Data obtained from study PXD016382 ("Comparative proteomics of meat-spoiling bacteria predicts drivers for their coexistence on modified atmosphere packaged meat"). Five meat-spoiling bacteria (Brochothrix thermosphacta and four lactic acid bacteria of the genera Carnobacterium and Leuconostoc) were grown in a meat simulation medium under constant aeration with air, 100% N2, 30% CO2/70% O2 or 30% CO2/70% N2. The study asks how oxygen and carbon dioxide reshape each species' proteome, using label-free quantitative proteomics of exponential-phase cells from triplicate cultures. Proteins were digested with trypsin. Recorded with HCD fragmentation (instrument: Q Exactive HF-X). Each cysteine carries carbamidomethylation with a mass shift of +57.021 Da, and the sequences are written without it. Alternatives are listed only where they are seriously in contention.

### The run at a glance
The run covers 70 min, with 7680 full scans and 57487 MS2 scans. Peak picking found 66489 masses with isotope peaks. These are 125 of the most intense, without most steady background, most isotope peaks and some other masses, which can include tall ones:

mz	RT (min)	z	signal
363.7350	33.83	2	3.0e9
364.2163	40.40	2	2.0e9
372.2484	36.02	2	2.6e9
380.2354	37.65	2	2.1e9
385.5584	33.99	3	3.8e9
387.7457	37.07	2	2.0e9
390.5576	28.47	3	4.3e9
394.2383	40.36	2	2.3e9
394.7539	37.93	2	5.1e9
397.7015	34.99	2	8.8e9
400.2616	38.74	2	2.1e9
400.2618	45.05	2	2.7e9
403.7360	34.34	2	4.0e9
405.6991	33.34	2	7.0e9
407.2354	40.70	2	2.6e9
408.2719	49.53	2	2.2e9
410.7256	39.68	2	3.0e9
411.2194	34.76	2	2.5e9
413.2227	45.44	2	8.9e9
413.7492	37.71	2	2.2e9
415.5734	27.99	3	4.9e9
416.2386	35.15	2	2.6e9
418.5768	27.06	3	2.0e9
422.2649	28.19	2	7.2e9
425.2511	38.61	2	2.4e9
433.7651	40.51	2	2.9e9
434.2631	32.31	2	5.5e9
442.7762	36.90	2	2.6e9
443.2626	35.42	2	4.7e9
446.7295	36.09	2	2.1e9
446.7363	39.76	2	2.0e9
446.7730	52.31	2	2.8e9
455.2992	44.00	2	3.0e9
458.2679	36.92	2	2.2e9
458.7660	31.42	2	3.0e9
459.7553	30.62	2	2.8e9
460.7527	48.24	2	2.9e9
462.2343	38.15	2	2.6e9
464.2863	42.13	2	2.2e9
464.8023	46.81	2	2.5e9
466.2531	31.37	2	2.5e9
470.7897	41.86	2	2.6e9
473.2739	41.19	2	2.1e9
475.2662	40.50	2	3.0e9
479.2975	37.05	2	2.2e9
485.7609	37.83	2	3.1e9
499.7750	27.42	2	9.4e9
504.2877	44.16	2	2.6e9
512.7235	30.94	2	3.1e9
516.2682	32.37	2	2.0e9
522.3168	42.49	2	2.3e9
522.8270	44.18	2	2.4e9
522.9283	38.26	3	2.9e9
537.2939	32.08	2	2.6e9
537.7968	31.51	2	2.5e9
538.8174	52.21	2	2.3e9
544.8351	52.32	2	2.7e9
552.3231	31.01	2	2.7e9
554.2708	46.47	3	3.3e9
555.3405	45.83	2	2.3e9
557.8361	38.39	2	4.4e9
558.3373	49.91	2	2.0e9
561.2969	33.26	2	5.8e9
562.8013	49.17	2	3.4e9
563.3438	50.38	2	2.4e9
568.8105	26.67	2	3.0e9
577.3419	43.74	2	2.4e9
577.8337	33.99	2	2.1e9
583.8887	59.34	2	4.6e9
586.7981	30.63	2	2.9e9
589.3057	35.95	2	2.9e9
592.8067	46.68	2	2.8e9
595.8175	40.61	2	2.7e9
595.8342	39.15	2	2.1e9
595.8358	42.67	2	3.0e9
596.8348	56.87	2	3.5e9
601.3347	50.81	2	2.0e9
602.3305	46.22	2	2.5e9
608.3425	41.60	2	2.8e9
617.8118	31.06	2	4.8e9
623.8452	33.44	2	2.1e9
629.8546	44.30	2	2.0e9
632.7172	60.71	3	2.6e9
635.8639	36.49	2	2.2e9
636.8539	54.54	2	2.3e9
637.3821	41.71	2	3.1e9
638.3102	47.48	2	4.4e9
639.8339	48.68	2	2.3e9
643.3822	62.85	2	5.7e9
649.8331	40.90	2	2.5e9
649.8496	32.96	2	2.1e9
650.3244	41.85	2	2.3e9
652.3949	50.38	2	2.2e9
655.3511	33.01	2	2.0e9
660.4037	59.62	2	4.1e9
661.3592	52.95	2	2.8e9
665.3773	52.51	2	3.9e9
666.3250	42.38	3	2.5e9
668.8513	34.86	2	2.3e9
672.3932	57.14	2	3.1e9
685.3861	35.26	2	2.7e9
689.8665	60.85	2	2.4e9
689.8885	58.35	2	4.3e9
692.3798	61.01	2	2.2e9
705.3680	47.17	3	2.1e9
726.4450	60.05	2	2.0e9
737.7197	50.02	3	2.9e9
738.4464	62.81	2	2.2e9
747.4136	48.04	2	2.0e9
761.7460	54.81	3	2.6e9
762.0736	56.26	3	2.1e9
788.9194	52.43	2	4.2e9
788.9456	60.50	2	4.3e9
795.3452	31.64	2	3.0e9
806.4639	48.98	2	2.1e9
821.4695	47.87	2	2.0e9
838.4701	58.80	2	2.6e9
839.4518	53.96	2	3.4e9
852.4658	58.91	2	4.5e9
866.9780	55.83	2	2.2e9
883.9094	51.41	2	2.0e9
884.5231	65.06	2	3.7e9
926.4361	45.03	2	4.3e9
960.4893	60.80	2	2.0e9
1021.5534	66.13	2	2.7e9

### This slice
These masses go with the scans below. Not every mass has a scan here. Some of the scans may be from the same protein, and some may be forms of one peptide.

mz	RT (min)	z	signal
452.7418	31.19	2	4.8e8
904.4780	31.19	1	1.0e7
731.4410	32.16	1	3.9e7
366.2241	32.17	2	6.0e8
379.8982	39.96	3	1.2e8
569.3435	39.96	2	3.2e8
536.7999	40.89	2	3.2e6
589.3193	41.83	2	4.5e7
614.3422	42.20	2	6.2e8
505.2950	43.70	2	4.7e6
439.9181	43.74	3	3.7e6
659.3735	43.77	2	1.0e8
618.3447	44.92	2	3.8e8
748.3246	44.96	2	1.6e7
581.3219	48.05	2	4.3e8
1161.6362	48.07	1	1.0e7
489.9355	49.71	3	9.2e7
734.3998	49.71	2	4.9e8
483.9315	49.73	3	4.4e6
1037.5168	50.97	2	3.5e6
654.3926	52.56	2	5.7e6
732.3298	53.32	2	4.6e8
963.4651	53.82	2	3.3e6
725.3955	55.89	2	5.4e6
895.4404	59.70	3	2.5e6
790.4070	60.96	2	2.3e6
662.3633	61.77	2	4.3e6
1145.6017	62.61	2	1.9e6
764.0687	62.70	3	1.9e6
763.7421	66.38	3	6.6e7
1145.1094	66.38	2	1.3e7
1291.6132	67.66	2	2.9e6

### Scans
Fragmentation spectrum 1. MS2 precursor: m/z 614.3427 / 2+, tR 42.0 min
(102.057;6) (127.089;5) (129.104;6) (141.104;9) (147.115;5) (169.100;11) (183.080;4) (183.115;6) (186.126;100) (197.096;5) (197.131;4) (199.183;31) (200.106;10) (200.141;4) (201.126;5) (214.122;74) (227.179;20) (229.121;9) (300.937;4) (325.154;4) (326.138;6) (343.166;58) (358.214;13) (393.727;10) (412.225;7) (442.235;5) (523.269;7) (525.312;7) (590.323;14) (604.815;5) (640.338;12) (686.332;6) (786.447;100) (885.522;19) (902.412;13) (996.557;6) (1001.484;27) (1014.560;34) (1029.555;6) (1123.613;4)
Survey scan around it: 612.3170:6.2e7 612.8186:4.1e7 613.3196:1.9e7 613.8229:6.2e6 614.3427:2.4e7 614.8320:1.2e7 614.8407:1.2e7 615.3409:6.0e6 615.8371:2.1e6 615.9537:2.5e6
Identified fragments:
147.115	y1
590.323	y5
786.447	y7
393.727	y7++
885.522	y8
1014.560	y9
214.122	b2
343.166	b3
442.235	b4
129.104	y1-H2O
996.557	y9-H2O
197.096	b2-NH3
325.154	b3-H2O
326.138	b3-NH3
186.126	a2
197.131	int(VP)
201.126	int(VE-CO)
229.121	int(VE)
412.225	int(PVSQ)
525.312	int(PVSQL)
640.338	int(PVSQLD)
102.057	Imm-E
Top hit: NVEVPVSQLDK
Estimated confidence: 99%
From: Glutamine synthetase (glnA, A0A1D2LWE1)

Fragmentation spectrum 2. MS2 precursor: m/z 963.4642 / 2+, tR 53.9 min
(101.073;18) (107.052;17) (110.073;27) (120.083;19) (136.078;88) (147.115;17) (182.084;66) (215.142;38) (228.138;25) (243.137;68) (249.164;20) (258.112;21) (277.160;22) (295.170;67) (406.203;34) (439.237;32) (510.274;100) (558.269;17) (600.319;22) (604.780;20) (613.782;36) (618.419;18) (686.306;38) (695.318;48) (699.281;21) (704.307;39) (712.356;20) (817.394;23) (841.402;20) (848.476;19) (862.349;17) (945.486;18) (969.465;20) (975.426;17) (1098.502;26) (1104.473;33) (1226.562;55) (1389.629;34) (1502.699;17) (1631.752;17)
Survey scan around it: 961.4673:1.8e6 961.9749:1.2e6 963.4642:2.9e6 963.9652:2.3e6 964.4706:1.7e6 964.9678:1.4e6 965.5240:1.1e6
Identified fragments:
182.084	y1
295.170	y2
439.237	b4
510.274	b5
712.356	b6
841.402	b7
969.465	b8
1098.502	b9
1226.562	b10
613.782	b10++
1389.629	b11
695.318	b11++
1631.752	b13
277.160	y2-H2O
406.203	y3-H2O
604.780	b10-H2O++
686.306	b11-H2O++
215.142	int(LE-CO)
243.137	int(LE)
258.112	int(EQ)
101.073	Imm-Q
110.073	Imm-H
136.078	Imm-Y
Top hit: TTVHAW(+15.99)EQEQYLELY
Estimated confidence: 75%
Lower-ranked matches: other [25%]
From: Glutamine synthetase (glnA, A0A1D2LWE1), if the peptide is right

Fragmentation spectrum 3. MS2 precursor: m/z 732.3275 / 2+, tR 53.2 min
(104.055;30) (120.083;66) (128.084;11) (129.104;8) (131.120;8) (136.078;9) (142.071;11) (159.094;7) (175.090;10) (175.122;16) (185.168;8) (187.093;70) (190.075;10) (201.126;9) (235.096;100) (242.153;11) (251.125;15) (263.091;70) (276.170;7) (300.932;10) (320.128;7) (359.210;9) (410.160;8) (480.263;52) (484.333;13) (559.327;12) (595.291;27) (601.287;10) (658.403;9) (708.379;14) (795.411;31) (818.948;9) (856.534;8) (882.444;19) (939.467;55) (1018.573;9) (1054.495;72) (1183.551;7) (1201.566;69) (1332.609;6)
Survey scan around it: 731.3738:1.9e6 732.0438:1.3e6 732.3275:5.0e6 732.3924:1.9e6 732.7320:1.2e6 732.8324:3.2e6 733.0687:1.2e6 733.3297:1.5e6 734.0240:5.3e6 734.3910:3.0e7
Identified fragments:
175.122	y1
276.170	y2
480.263	y4
595.291	y5
708.379	y6
795.411	y7
882.444	y8
939.467	y9
1054.495	y10
1201.566	y11
601.287	y11++
1332.609	y12
263.091	b2
410.160	b3
1183.551	y11-H2O
235.096	a2
201.126	int(SI)
320.128	int(FDG)
104.055	Imm-M
120.083	Imm-F
Top hit: MMFDGSSIDGFTR
Estimated confidence: 99%
From: Glutamine synthetase (glnA, A0A1D2LWE1)

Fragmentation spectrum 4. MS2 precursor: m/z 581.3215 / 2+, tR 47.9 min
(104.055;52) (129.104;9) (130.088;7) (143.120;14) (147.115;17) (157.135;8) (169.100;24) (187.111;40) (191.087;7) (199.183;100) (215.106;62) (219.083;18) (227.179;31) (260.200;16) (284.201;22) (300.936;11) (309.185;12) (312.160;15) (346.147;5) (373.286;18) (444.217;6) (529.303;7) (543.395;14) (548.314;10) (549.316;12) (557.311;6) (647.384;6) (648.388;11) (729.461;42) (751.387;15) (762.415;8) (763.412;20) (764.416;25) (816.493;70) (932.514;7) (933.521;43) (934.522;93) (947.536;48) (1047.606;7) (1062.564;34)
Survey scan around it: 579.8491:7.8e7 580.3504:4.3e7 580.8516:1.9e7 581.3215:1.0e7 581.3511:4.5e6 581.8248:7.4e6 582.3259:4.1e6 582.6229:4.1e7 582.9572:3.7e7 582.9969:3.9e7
Identified fragments:
147.115	y1
260.200	y2
373.286	y3
543.395	y5
729.461	y7
816.493	y8
947.536	y9
1062.564	y10
215.106	b2
346.147	b3
129.104	y1-H2O
130.088	y1-NH3
187.111	a2
191.087	int(MS-CO)
219.083	int(MS)
104.055	Imm-M
Top hit: VDMSGEGIILK
Estimated confidence: 99%
From: DUF2187 domain-containing protein (BTBSAS_40124, A0A1D2K490)
Apparently also in the isolation window: LIGIDVGGTSVK/2 at m/z 579.85, with b2 227.179, b3 284.201, y6 548.314, y7 647.384, y10 932.514

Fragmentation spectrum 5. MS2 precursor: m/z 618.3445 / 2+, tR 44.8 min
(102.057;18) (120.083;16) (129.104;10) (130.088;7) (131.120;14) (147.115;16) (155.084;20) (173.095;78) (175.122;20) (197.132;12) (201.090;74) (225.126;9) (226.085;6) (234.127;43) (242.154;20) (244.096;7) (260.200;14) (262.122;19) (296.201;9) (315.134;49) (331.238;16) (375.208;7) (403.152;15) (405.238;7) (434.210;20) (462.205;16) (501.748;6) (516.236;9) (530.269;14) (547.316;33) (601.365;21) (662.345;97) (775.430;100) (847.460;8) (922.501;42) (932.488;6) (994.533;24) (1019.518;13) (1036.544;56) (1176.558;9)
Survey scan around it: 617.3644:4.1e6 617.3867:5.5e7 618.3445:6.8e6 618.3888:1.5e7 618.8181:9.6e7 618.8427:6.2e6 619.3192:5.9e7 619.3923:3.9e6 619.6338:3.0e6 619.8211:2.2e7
Identified fragments:
147.115	y1
260.200	y2
847.460	y8
994.533	y9
242.154	b2
129.104	y1-H2O
130.088	y1-NH3
225.126	b2-NH3
120.083	Imm-F
Top hit: LQFTDVNGTIK
Estimated confidence: 90%
From: Glutamine synthetase (glnA, A0A1D2LWE1)
Apparently also in the isolation window: AENFIDSEALK/2 at m/z 618.82, with b2 201.090, b3 315.134, y3 331.238, b4 462.205, y5 547.316, y6 662.345, y7 775.430, y8 922.501, y9 1036.544

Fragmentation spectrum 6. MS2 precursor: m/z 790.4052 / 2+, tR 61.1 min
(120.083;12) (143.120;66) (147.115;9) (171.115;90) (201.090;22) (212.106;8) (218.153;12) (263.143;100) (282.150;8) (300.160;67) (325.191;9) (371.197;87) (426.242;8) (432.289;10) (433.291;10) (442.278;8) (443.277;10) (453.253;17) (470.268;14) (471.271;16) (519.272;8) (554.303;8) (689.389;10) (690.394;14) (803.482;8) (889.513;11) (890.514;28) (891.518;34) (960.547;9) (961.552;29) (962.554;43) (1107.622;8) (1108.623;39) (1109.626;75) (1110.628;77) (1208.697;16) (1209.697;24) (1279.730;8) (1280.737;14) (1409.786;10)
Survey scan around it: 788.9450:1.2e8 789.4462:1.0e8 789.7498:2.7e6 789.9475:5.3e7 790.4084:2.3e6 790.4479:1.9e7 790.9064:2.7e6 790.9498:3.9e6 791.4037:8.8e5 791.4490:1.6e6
Identified fragments:
263.143	y2
120.083	Imm-F
Top hit: LICDVYTPNLQPF
Estimated confidence: 45%
Lower-ranked matches: other [55%]
From: Glutamine synthetase (glnA, A0A1D2LWE1), if the peptide is right

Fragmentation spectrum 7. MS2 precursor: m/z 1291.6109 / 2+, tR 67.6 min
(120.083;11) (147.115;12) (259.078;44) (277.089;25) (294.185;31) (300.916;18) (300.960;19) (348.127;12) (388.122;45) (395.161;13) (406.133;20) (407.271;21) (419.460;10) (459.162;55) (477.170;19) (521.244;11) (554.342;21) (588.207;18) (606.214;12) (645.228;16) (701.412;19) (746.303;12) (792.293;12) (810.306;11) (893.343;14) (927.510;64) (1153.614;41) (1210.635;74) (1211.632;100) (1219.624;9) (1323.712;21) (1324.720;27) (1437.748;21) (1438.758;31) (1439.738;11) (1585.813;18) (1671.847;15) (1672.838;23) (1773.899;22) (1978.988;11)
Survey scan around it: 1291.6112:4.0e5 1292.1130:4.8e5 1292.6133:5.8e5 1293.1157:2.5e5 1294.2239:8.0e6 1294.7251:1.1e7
Identified fragments:
147.115	y1
294.185	y2
407.271	y3
554.342	y4
701.412	y5
927.510	y7
1153.614	y9
1210.635	y10
1323.712	y11
1437.748	y12
1671.847	y14
277.089	b2
406.133	b3
477.170	b4
606.214	b5
810.306	b7
259.078	b2-H2O
388.122	b3-H2O
459.162	b4-H2O
588.207	b5-H2O
645.228	b6-H2O
746.303	b7-CH4SO
792.293	b7-H2O
893.343	b8-H2O
348.127	int(M(+15.99)EA)
521.244	int(PEFF)
120.083	Imm-F
1211.632	y10 isotope
1324.720	y11 isotope
1438.758	y12 isotope
1672.838	y14 isotope
Top hit: EM(+15.99)EAEGFTSFNLGPEPEFFLFK
Estimated confidence: 99%
From: Glutamine synthetase (glnA, A0A1D2LWE1)

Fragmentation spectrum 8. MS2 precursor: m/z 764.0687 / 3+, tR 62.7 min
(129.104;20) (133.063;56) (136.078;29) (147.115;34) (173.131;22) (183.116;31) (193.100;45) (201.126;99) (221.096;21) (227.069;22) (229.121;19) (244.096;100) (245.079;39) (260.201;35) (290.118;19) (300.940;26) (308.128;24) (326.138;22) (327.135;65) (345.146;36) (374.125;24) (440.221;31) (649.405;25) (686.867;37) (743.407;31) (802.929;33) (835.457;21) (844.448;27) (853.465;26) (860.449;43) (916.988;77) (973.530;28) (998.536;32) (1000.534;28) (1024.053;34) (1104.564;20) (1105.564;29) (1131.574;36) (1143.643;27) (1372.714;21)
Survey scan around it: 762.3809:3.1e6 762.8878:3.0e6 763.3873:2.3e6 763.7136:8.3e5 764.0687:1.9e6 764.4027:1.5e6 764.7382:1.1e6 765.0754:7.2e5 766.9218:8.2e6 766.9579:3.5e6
Identified fragments:
147.115	y1
260.201	y2
649.405	y5
998.536	y8
802.929	y14++
860.449	y15++
916.988	y16++
973.530	y17++
1024.053	y18++
244.096	b2
345.146	b3
129.104	y1-H2O
227.069	b2-NH3
327.135	b3-H2O
440.221	b4-H2O
201.126	int(ID-CO)
229.121	int(ID)
136.078	Imm-Y
Top hit: DQTIIDGLGEHIYAN(+0.98)FLELK
Estimated confidence: 95%
From: Glutamine synthetase (glnA, A0A1D2LWE1)

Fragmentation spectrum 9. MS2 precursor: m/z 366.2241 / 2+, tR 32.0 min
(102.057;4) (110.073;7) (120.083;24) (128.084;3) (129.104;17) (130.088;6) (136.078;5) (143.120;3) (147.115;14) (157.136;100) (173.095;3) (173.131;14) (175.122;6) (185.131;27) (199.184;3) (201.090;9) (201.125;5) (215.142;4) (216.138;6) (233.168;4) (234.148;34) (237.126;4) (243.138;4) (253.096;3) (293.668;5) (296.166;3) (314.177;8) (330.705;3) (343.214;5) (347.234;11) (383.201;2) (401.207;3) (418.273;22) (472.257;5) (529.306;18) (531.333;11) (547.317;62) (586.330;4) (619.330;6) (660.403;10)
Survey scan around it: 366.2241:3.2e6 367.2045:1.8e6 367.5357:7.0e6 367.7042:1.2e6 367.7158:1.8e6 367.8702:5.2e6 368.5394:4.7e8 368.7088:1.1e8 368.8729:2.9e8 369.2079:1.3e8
Identified fragments:
147.115	y1
234.148	y2
347.234	y3
418.273	y4
547.317	y5
660.403	y6
330.705	y6++
185.131	b2
314.177	b3
129.104	y1-H2O
130.088	y1-NH3
216.138	y2-H2O
201.125	y4-NH3++
529.306	y5-H2O
296.166	b3-H2O
157.136	a2
173.095	int(EA-CO)
201.090	int(EA)
215.142	int(LE-CO)
243.138	int(LE)
401.207	int(EALS)
102.057	Imm-E
Top hit: ALEALSK
Estimated confidence: 99%
From: Glutamine synthetase (glnA, A0A1D2LWE1)

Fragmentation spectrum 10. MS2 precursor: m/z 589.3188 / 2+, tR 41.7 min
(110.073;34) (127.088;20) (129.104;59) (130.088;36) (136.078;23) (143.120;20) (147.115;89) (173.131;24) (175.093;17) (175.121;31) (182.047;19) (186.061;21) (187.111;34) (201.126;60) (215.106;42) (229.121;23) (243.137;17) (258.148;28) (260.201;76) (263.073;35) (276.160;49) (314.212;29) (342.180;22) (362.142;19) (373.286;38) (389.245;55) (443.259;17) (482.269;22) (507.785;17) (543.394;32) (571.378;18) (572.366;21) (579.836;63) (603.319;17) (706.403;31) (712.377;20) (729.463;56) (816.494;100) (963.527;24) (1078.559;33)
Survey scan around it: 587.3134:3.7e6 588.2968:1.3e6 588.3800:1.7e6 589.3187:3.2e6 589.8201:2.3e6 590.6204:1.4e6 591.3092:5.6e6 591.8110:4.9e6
Against scan 4, the neutral mass is about 15.99 Da heavier. Recurring here: that scan's b2, y1, y2, y3, y5, y7 and y8. Moved by the same mass: that scan's b3 to 362.142, y9 to 963.527, y10 to 1078.559.
Identified fragments:
147.115	y1
260.201	y2
373.286	y3
543.394	y5
729.463	y7
816.494	y8
963.527	y9
482.269	y9++
1078.559	y10
215.106	b2
362.142	b3
129.104	y1-H2O
130.088	y1-NH3
187.111	a2
263.073	int(DM(+15.99))
Top hit: VDM(+15.99)SGEGIILK
Estimated confidence: 99%
From: DUF2187 domain-containing protein (BTBSAS_40124, A0A1D2K490)

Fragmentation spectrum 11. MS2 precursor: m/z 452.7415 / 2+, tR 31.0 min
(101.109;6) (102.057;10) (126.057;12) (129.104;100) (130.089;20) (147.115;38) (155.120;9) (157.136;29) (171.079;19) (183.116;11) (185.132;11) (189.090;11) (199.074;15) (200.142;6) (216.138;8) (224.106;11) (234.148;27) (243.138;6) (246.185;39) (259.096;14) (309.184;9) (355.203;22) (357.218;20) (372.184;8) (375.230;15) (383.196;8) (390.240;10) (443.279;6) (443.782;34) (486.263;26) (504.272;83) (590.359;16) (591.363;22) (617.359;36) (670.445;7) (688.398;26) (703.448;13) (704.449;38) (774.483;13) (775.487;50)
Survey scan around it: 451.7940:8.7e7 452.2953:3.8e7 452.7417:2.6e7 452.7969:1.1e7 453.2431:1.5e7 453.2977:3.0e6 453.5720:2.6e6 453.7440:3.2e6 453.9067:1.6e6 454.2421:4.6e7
Identified fragments:
147.115	y1
246.185	y2
375.230	y3
504.272	y4
617.359	y5
309.184	y5++
688.398	y6
129.104	y1-H2O
130.089	y1-NH3
357.218	y3-H2O
486.263	y4-H2O
199.074	b2-H2O
383.196	b4-H2O
102.057	a1
189.090	a2
157.136	int(AI-CO)
185.132	int(AI)
243.138	int(IE)
259.096	int(EE)
372.184	int(IEE)
101.109	Imm-K
Top hit: ESAIEEVK
Estimated confidence: 99%
From: DUF2187 domain-containing protein (BTBSAS_40124, A0A1D2K490)

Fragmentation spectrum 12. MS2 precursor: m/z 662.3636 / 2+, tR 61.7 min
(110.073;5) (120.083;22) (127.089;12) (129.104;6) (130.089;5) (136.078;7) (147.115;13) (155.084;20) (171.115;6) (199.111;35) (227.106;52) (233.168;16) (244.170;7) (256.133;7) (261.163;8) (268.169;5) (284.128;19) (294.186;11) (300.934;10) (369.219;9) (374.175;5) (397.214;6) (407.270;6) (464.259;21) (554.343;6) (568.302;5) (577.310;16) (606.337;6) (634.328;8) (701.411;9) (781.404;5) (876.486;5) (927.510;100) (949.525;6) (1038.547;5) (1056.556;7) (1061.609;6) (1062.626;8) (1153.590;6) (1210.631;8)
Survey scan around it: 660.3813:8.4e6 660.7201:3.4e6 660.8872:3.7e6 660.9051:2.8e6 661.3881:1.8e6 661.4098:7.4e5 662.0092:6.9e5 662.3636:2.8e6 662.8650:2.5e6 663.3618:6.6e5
Relative to scan 7, this peptide measures about 1258.49 Da lighter. Shared peaks include scan 7's y1, y2, y3, y4, y5, y7 and y10.
Identified fragments:
147.115	y1
294.186	y2
407.270	y3
554.343	y4
701.411	y5
927.510	y7
464.259	y7++
1056.556	y8
577.310	y9++
1210.631	y10
171.115	b2
268.169	b3
397.214	b4
129.104	y1-H2O
130.089	y1-NH3
1038.547	y8-H2O
568.302	y9-H2O++
369.219	a4
127.089	int(GP-CO)
155.084	int(GP)
199.111	int(PE-CO)
227.106	int(PE)
233.168	int(FL-CO)
261.163	int(FL)
284.128	int(GPE)
374.175	int(PEF)
634.328	int(PEFFL)
781.404	int(PEFFLF)
120.083	Imm-F
Top hit: LGPEPEFFLFK
Estimated confidence: 99%
From: Glutamine synthetase (glnA, A0A1D2LWE1)

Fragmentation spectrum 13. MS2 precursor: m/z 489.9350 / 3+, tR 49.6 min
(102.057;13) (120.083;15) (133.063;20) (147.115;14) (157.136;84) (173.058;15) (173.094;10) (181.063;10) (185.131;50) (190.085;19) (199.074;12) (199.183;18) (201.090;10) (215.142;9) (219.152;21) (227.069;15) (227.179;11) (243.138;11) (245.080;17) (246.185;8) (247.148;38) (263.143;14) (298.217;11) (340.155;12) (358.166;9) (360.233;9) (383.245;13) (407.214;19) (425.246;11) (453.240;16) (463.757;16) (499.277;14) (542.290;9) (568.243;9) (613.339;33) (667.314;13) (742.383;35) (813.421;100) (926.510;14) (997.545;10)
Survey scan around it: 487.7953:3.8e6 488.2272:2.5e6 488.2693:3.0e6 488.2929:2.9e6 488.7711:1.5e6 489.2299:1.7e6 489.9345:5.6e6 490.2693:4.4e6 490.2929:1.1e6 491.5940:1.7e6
Identified fragments:
147.115	y1
246.185	y2
383.245	y3
613.339	y5
742.383	y6
813.421	y7
407.214	y7++
926.510	y8
463.757	y8++
997.545	y9
499.277	y9++
245.080	b2
358.166	b3
542.290	b5
227.069	b2-H2O
340.155	b3-H2O
453.240	b4-H2O
102.057	a1
157.136	int(LA-CO)
173.094	int(AE-CO)
185.131	int(LA)
199.183	int(LL-CO)
201.090	int(AE)
227.179	int(LL)
298.217	int(LLA)
Top hit: EDLLAIAETEHVK
Estimated confidence: 99%
From: Glutamine synthetase (glnA, A0A1D2LWE1)

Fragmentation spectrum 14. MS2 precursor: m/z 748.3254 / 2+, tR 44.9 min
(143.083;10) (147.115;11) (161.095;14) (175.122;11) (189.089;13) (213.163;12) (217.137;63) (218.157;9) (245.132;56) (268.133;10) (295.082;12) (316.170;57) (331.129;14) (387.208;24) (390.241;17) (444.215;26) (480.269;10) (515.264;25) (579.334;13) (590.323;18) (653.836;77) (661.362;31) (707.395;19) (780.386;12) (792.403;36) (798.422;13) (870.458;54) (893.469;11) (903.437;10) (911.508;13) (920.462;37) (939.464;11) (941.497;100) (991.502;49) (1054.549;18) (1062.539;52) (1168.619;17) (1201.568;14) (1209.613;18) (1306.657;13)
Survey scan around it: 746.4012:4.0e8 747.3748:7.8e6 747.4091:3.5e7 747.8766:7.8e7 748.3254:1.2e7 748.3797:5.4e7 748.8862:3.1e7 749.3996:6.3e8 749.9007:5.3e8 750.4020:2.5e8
Against scan 3, this peptide measures about 32.00 Da heavier. The peaks in common include that scan's y1, y9 and y11. Shifted by that mass: that scan's b2 to 295.082.
Identified fragments:
175.122	y1
939.464	y9
1201.568	y11
295.082	b2
Top hit: M(+15.99)M(+15.99)FDGSSIDGFTR
Estimated confidence: 90%
From: Glutamine synthetase (glnA, A0A1D2LWE1)

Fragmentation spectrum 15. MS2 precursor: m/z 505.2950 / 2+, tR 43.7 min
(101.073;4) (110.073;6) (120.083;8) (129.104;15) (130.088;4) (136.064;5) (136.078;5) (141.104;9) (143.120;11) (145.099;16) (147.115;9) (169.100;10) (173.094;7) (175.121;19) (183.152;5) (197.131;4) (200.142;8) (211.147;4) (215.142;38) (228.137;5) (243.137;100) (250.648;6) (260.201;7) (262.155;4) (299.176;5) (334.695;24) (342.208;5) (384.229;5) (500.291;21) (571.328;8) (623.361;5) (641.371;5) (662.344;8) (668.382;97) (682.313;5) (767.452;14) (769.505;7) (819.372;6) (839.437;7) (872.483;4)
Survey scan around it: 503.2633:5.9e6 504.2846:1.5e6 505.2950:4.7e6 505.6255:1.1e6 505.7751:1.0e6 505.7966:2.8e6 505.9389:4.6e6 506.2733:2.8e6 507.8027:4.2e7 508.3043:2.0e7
Identified fragments:
175.121	y1
500.291	y4
250.648	y4++
571.328	y5
668.382	y6
334.695	y6++
767.452	y7
384.229	y7++
243.137	b2
342.208	b3
215.142	a2
141.104	int(PA-CO)
169.100	int(PA)
183.152	int(PI-CO)
197.131	int(VP)
211.147	int(PI)
Top hit: LEVPAPIDR
Estimated confidence: 99%
From: Glutamine synthetase (glnA, A0A1D2LWE1)

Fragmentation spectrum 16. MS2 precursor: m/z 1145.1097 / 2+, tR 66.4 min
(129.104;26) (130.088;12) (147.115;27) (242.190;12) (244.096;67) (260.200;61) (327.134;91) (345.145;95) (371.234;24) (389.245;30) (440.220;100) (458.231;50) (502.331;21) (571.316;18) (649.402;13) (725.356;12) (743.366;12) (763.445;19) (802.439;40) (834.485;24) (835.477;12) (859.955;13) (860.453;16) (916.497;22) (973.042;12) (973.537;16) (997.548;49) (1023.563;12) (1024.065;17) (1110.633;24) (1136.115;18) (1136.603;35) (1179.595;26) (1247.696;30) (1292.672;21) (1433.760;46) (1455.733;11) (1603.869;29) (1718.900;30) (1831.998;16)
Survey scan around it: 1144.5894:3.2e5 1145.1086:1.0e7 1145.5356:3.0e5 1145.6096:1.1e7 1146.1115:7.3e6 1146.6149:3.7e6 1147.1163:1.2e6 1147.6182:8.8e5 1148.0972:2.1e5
Relative to scan 8, the neutral mass is about 0.98 Da lighter. The peaks in common include that scan's b2, b3, y1, y2 and y5. Moved by the same mass, divided by the ion's charge: that scan's y8 to 997.548, y14++ to 802.439, y15++ to 859.955, y16++ to 916.497, y17++ to 973.042.
Identified fragments:
147.115	y1
260.200	y2
389.245	y3
502.331	y4
649.402	y5
763.445	y6
834.485	y7
997.548	y8
1110.633	y9
1247.696	y10
1433.760	y12
1603.869	y14
802.439	y14++
1718.900	y15
859.955	y15++
1831.998	y16
916.497	y16++
973.042	y17++
1023.563	y18++
244.096	b2
345.145	b3
458.231	b4
571.316	b5
743.366	b7
1292.672	b12
1455.733	b13
129.104	y1-H2O
130.088	y1-NH3
242.190	y2-H2O
371.234	y3-H2O
327.134	b3-H2O
440.220	b4-H2O
725.356	b7-H2O
1136.603	precursor-NH3++
860.453	y15++ isotope
973.537	y17++ isotope
1024.065	y18++ isotope
Top hit: DQTIIDGLGEHIYANFLELK
Estimated confidence: 99%
From: Glutamine synthetase (glnA, A0A1D2LWE1)

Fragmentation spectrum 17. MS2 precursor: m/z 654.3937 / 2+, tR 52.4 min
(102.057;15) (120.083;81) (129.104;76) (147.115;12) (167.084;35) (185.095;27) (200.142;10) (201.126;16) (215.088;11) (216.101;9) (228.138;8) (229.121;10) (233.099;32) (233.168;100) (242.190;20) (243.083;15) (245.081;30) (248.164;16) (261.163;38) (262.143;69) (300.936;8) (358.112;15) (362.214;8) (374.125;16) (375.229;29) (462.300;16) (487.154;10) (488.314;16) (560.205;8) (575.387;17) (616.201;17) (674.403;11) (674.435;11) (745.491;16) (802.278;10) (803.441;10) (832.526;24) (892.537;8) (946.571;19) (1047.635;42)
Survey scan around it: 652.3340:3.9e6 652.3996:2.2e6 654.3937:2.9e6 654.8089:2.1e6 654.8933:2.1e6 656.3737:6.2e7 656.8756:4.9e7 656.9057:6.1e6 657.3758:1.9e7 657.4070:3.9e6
Identified fragments:
147.115	y1
248.164	y2
462.300	y4
575.387	y5
745.491	y7
832.526	y8
946.571	y9
261.163	b2
362.214	b3
129.104	y1-H2O
233.168	a2
120.083	Imm-F
Top hit: FLTNSAVLTITK
Estimated confidence: 99%
From: DUF2187 domain-containing protein (BTBSAS_40124, A0A1D2K490)

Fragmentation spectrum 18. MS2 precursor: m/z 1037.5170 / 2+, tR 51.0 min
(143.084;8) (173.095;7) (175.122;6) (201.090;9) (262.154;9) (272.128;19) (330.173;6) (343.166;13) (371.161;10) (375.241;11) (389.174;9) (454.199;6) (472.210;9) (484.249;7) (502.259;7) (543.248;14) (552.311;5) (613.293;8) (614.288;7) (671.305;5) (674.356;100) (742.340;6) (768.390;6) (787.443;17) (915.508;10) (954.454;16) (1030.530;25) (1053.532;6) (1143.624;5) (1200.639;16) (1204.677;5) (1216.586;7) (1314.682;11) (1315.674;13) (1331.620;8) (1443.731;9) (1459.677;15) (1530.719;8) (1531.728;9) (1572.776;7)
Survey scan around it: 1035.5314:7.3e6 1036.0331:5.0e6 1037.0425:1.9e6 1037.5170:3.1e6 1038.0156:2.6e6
Identified fragments:
175.122	y1
262.154	y2
375.241	y3
674.356	y6
787.443	y7
915.508	y8
1030.530	y9
1143.624	y10
1200.639	y11
1314.682	y12
1443.731	y13
1572.776	y14
173.095	b2
389.174	b4
502.259	b5
371.161	b4-H2O
484.249	b5-H2O
613.293	b6-H2O
742.340	b7-H2O
330.173	int(SEL)
1315.674	y12 isotope
Top hit: TASELEENGIDQLPSDLSR
Estimated confidence: 99%
From: Glutamine synthetase (glnA, A0A1D2LWE1)

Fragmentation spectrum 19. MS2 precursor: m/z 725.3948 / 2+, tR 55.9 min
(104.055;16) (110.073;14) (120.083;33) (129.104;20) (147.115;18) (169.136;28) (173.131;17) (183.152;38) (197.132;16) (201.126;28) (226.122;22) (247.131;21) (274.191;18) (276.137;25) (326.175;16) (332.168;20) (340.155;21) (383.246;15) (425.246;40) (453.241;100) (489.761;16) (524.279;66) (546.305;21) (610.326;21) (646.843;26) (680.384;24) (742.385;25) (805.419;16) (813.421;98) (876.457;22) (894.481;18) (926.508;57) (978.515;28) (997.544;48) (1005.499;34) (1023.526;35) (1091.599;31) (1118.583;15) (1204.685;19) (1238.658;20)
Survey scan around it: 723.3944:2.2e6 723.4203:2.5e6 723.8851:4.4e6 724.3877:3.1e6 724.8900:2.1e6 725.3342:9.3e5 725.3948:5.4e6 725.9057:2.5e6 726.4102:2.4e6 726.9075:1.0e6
Compared with scan 13, the neutral mass is about 18.01 Da lighter. Recurring here: that scan's y1, y3, y6, y7, y8 and y9. Moved by the same mass: that scan's b3 to 340.155, b5 to 524.279.
Identified fragments:
147.115	y1
383.246	y3
742.385	y6
813.421	y7
926.508	y8
997.544	y9
340.155	b3
453.241	b4
524.279	b5
129.104	y1-H2O
425.246	a4
110.073	Imm-H
Top hit: (-18.01)-EDLLAIAETEHVK
Estimated confidence: 75%
Lower-ranked matches: other [25%]
From: Glutamine synthetase (glnA, A0A1D2LWE1), if the peptide is right

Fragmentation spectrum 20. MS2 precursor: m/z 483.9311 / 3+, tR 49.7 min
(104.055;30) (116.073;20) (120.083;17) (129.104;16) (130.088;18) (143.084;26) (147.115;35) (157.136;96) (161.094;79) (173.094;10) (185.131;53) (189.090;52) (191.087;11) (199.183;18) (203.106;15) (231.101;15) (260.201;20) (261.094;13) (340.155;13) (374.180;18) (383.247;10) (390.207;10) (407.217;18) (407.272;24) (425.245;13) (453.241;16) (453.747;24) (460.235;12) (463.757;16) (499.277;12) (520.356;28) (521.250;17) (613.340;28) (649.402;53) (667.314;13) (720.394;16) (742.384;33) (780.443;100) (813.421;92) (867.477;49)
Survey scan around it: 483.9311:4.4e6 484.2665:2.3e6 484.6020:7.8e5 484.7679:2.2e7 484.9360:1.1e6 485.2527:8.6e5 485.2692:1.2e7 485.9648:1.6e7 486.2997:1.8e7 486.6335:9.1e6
Against scan 13, this peptide measures about 18.01 Da lighter. The peaks in common include that scan's y1, y3, y5, y6, y7, y7++, y8++ and y9++. Moved by the same mass: that scan's b3 to 340.155.
Identified fragments:
147.115	y1
383.247	y3
613.340	y5
742.384	y6
813.421	y7
407.217	y7++
463.757	y8++
499.277	y9++
340.155	b3
453.241	b4
129.104	y1-H2O
130.088	y1-NH3
425.245	a4
Top hit: (-18.01)-EDLLAIAETEHVK
Estimated confidence: 75%
Lower-ranked matches: other [25%]
From: Glutamine synthetase (glnA, A0A1D2LWE1), if the peptide is right

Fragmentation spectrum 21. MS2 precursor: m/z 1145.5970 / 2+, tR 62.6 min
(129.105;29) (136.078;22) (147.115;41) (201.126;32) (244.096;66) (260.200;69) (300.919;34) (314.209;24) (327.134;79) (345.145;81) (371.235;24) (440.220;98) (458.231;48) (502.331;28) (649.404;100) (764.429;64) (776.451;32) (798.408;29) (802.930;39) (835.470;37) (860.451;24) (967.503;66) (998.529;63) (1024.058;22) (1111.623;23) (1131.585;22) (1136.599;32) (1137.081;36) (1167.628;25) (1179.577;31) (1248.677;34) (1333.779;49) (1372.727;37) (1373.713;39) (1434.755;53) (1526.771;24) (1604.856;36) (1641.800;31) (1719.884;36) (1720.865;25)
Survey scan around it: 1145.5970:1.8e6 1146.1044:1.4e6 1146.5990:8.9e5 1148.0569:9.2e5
Same neutral mass as scan 8, in a different charge state and at about the same time. Recurring here: that scan's b3, y1, y2, y5, y8, y14++, y15++ and y18++.
Identified fragments:
147.115	y1
260.200	y2
502.331	y4
649.404	y5
764.429	y6
835.470	y7
998.529	y8
1111.623	y9
1248.677	y10
1434.755	y12
1604.856	y14
802.930	y14++
1719.884	y15
860.451	y15++
1024.058	y18++
244.096	b2
345.145	b3
458.231	b4
1179.577	b11
1526.771	b14
1641.800	b15
129.105	y1-H2O
371.235	y3-H2O
327.134	b3-H2O
440.220	b4-H2O
1136.599	precursor-H2O++
1137.081	precursor-NH3++
136.078	Imm-Y
Top hit: DQTIIDGLGEHIYAN(+0.98)FLELK
Estimated confidence: 99%
From: Glutamine synthetase (glnA, A0A1D2LWE1)

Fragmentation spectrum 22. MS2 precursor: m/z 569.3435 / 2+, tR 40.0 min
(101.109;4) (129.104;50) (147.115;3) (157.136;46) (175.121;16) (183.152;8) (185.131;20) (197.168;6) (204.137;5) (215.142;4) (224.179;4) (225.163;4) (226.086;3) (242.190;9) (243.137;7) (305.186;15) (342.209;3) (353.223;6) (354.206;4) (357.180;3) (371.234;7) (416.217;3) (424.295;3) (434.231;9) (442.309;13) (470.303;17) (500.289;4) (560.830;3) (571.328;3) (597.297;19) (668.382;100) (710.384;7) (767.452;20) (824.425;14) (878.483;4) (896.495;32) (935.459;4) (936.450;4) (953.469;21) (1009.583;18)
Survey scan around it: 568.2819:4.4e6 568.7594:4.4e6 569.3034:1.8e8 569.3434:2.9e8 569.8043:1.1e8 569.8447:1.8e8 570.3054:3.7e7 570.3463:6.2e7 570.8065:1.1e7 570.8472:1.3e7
Compared with scan 15, the neutral mass is about 128.10 Da heavier. The peaks in common include scan 15's y1, y4, y5, y6 and y7. Shifted by that mass: scan 15's b2 to 371.234 (b3 here), b3 to 470.303 (b4 here).
Identified fragments:
175.121	y1
500.289	y4
571.328	y5
668.382	y6
767.452	y7
896.495	y8
1009.583	y9
242.190	b2
371.234	b3
470.303	b4
878.483	y8-H2O
224.179	b2-H2O
225.163	b2-NH3
353.223	b3-H2O
354.206	b3-NH3
101.109	a1
442.309	a4
560.830	precursor-NH3++
215.142	int(LE-CO)
243.137	int(LE)
342.209	int(LEV)
Top hit: KLEVPAPIDR
Estimated confidence: 99%
From: Glutamine synthetase (glnA, A0A1D2LWE1)
Apparently also in the isolation window: ALENLYETGK/2 at m/z 569.31, with y1 147.115, b2 185.131, y2 204.137, y3 305.186, y4 434.231, y5 597.297, y6 710.384, y7 824.425, y8 953.469

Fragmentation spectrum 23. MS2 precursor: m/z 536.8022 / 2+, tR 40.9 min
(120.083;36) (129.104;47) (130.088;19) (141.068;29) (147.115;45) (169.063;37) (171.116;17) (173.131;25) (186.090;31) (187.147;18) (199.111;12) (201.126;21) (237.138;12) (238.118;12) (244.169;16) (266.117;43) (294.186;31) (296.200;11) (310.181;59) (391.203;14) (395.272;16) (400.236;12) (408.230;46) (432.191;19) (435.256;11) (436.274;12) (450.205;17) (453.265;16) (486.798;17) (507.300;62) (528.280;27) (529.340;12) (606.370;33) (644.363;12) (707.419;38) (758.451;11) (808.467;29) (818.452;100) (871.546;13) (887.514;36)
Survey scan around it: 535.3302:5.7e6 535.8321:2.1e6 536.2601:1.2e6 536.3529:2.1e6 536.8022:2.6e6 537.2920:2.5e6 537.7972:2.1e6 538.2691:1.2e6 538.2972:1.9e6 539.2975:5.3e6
Identified fragments:
147.115	y1
294.186	y2
408.230	y3
507.300	y4
606.370	y5
707.419	y6
887.514	y8
186.090	b2
129.104	y1-H2O
130.088	y1-NH3
391.203	y3-NH3
435.256	y8-H2O++
169.063	b2-NH3
266.117	b3-NH3
450.205	b5-NH3
173.131	int(TV-CO)
201.126	int(TV)
120.083	Imm-F
Top hit: ANPT(-18.01)TVVNFK
Estimated confidence: 55%
Lower-ranked matches: other [45%]
From: DUF2187 domain-containing protein (BTBSAS_40124, A0A1D2K490), if the peptide is right

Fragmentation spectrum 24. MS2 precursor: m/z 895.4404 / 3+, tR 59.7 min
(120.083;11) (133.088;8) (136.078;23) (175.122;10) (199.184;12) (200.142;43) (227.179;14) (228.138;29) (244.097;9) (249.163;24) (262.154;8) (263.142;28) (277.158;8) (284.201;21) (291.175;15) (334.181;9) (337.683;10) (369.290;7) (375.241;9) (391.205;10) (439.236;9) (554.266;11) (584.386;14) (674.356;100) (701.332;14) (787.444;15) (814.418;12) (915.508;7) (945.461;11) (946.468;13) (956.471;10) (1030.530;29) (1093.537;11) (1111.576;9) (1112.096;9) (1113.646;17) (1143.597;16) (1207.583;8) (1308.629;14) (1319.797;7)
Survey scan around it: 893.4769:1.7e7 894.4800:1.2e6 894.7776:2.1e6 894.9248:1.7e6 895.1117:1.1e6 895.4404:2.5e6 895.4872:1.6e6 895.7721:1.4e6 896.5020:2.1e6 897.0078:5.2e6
Identified fragments:
175.122	y1
262.154	y2
375.241	y3
674.356	y6
337.683	y6++
787.444	y7
915.508	y8
1030.530	y9
228.138	b2
391.205	b3
200.142	a2
244.097	int(EN)
249.163	int(IY-CO)
277.158	int(IY)
136.078	Imm-Y
Top hit: NIYSMTASELEENGIDQLPSDLSR selected as M+2
Estimated confidence: 80%
Lower-ranked matches: NIYSMTASELEEN(+0.98)GIDQLPSDLSR selected as M+1 [5%]
The extra dalton could be deamidation or an isotope peak.
From: Glutamine synthetase (glnA, A0A1D2LWE1)

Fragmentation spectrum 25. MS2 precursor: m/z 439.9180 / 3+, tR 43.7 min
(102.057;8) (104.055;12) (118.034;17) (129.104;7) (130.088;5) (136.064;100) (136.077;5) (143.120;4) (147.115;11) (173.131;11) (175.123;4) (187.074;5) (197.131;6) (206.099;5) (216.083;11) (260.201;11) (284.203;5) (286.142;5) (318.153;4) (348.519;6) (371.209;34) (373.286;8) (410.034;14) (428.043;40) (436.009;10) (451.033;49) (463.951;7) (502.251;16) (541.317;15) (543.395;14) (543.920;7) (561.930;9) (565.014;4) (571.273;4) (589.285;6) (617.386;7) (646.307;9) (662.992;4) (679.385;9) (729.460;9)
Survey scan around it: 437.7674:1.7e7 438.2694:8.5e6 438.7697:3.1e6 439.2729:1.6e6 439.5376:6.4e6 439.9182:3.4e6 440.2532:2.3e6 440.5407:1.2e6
Compared with scan 4, this peptide measures about 156.10 Da heavier. Shared peaks include scan 4's y1, y2, y3, y5 and y7. Shifted by that mass: scan 4's b2 to 371.209 (b3 here), b3 to 502.251 (b4 here).
Identified fragments:
147.115	y1
260.201	y2
373.286	y3
543.395	y5
729.460	y7
371.209	b3
502.251	b4
589.285	b5
646.307	b6
129.104	y1-H2O
130.088	y1-NH3
571.273	b5-H2O
286.142	b5-H2O++
284.203	int(GII)
102.057	Imm-E
104.055	Imm-M
Top hit: RVDMSGEGIILK
Estimated confidence: 99%
From: DUF2187 domain-containing protein (BTBSAS_40124, A0A1D2K490)

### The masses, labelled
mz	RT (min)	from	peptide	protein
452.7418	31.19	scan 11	ESAIEEVK	DUF2187 domain-containing protein (A0A1D2K490)
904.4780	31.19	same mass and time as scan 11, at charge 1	ESAIEEVK	DUF2187 domain-containing protein (A0A1D2K490)
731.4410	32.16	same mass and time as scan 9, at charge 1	ALEALSK	glnA
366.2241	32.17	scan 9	ALEALSK	glnA
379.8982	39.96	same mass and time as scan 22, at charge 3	KLEVPAPIDR	glnA
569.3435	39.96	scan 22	KLEVPAPIDR	glnA
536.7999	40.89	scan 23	ANPT(-18.01)TVVNFK (uncertain)	DUF2187 domain-containing protein (A0A1D2K490), if the peptide is right
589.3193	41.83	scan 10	VDM(+15.99)SGEGIILK	DUF2187 domain-containing protein (A0A1D2K490)
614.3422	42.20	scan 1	NVEVPVSQLDK	glnA
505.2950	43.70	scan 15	LEVPAPIDR	glnA
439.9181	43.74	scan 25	RVDMSGEGIILK	DUF2187 domain-containing protein (A0A1D2K490)
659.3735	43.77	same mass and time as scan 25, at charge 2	RVDMSGEGIILK	DUF2187 domain-containing protein (A0A1D2K490)
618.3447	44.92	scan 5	LQFTDVNGTIK	glnA
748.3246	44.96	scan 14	M(+15.99)M(+15.99)FDGSSIDGFTR	glnA
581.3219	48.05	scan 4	VDMSGEGIILK	DUF2187 domain-containing protein (A0A1D2K490)
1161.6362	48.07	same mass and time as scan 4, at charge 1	VDMSGEGIILK	DUF2187 domain-containing protein (A0A1D2K490)
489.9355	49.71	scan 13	EDLLAIAETEHVK	glnA
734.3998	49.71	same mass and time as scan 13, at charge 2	EDLLAIAETEHVK	glnA
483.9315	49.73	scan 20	(-18.01)-EDLLAIAETEHVK (uncertain)	glnA, if the peptide is right
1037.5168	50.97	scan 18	TASELEENGIDQLPSDLSR	glnA
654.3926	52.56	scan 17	FLTNSAVLTITK	DUF2187 domain-containing protein (A0A1D2K490)
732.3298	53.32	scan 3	MMFDGSSIDGFTR	glnA
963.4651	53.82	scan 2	TTVHAW(+15.99)EQEQYLELY (uncertain)	glnA, if the peptide is right
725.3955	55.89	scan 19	(-18.01)-EDLLAIAETEHVK (uncertain)	glnA, if the peptide is right
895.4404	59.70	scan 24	NIYSMTASELEENGIDQLPSDLSR selected as M+2 (uncertain)	glnA
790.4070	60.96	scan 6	LICDVYTPNLQPF (only a guess)	glnA, if the peptide is right
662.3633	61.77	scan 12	LGPEPEFFLFK	glnA
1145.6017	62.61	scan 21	DQTIIDGLGEHIYAN(+0.98)FLELK	glnA
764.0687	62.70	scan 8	DQTIIDGLGEHIYAN(+0.98)FLELK	glnA
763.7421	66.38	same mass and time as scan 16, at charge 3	DQTIIDGLGEHIYANFLELK	glnA
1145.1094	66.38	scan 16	DQTIIDGLGEHIYANFLELK	glnA
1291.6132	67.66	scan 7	EM(+15.99)EAEGFTSFNLGPEPEFFLFK	glnA

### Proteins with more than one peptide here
- Scans 1, 3, 5, 7, 8, 9, 12, 13, 14, 15, 16, 18, 21, 22 and 24: 12 peptides of Glutamine synthetase (glnA, A0A1D2LWE1). These scans cover residues 6-18, 22-43, 49-61, 117-138 and 360-420 of its 443 residues. Scans 2, 6, 19 and 20 may belong here too.
- Scans 4, 10, 11, 17 and 25: 4 peptides of DUF2187 domain-containing protein (BTBSAS_40124, A0A1D2K490). These scans cover residues 21-44 and 46-53 of its 70 residues. Scan 23 may belong here too.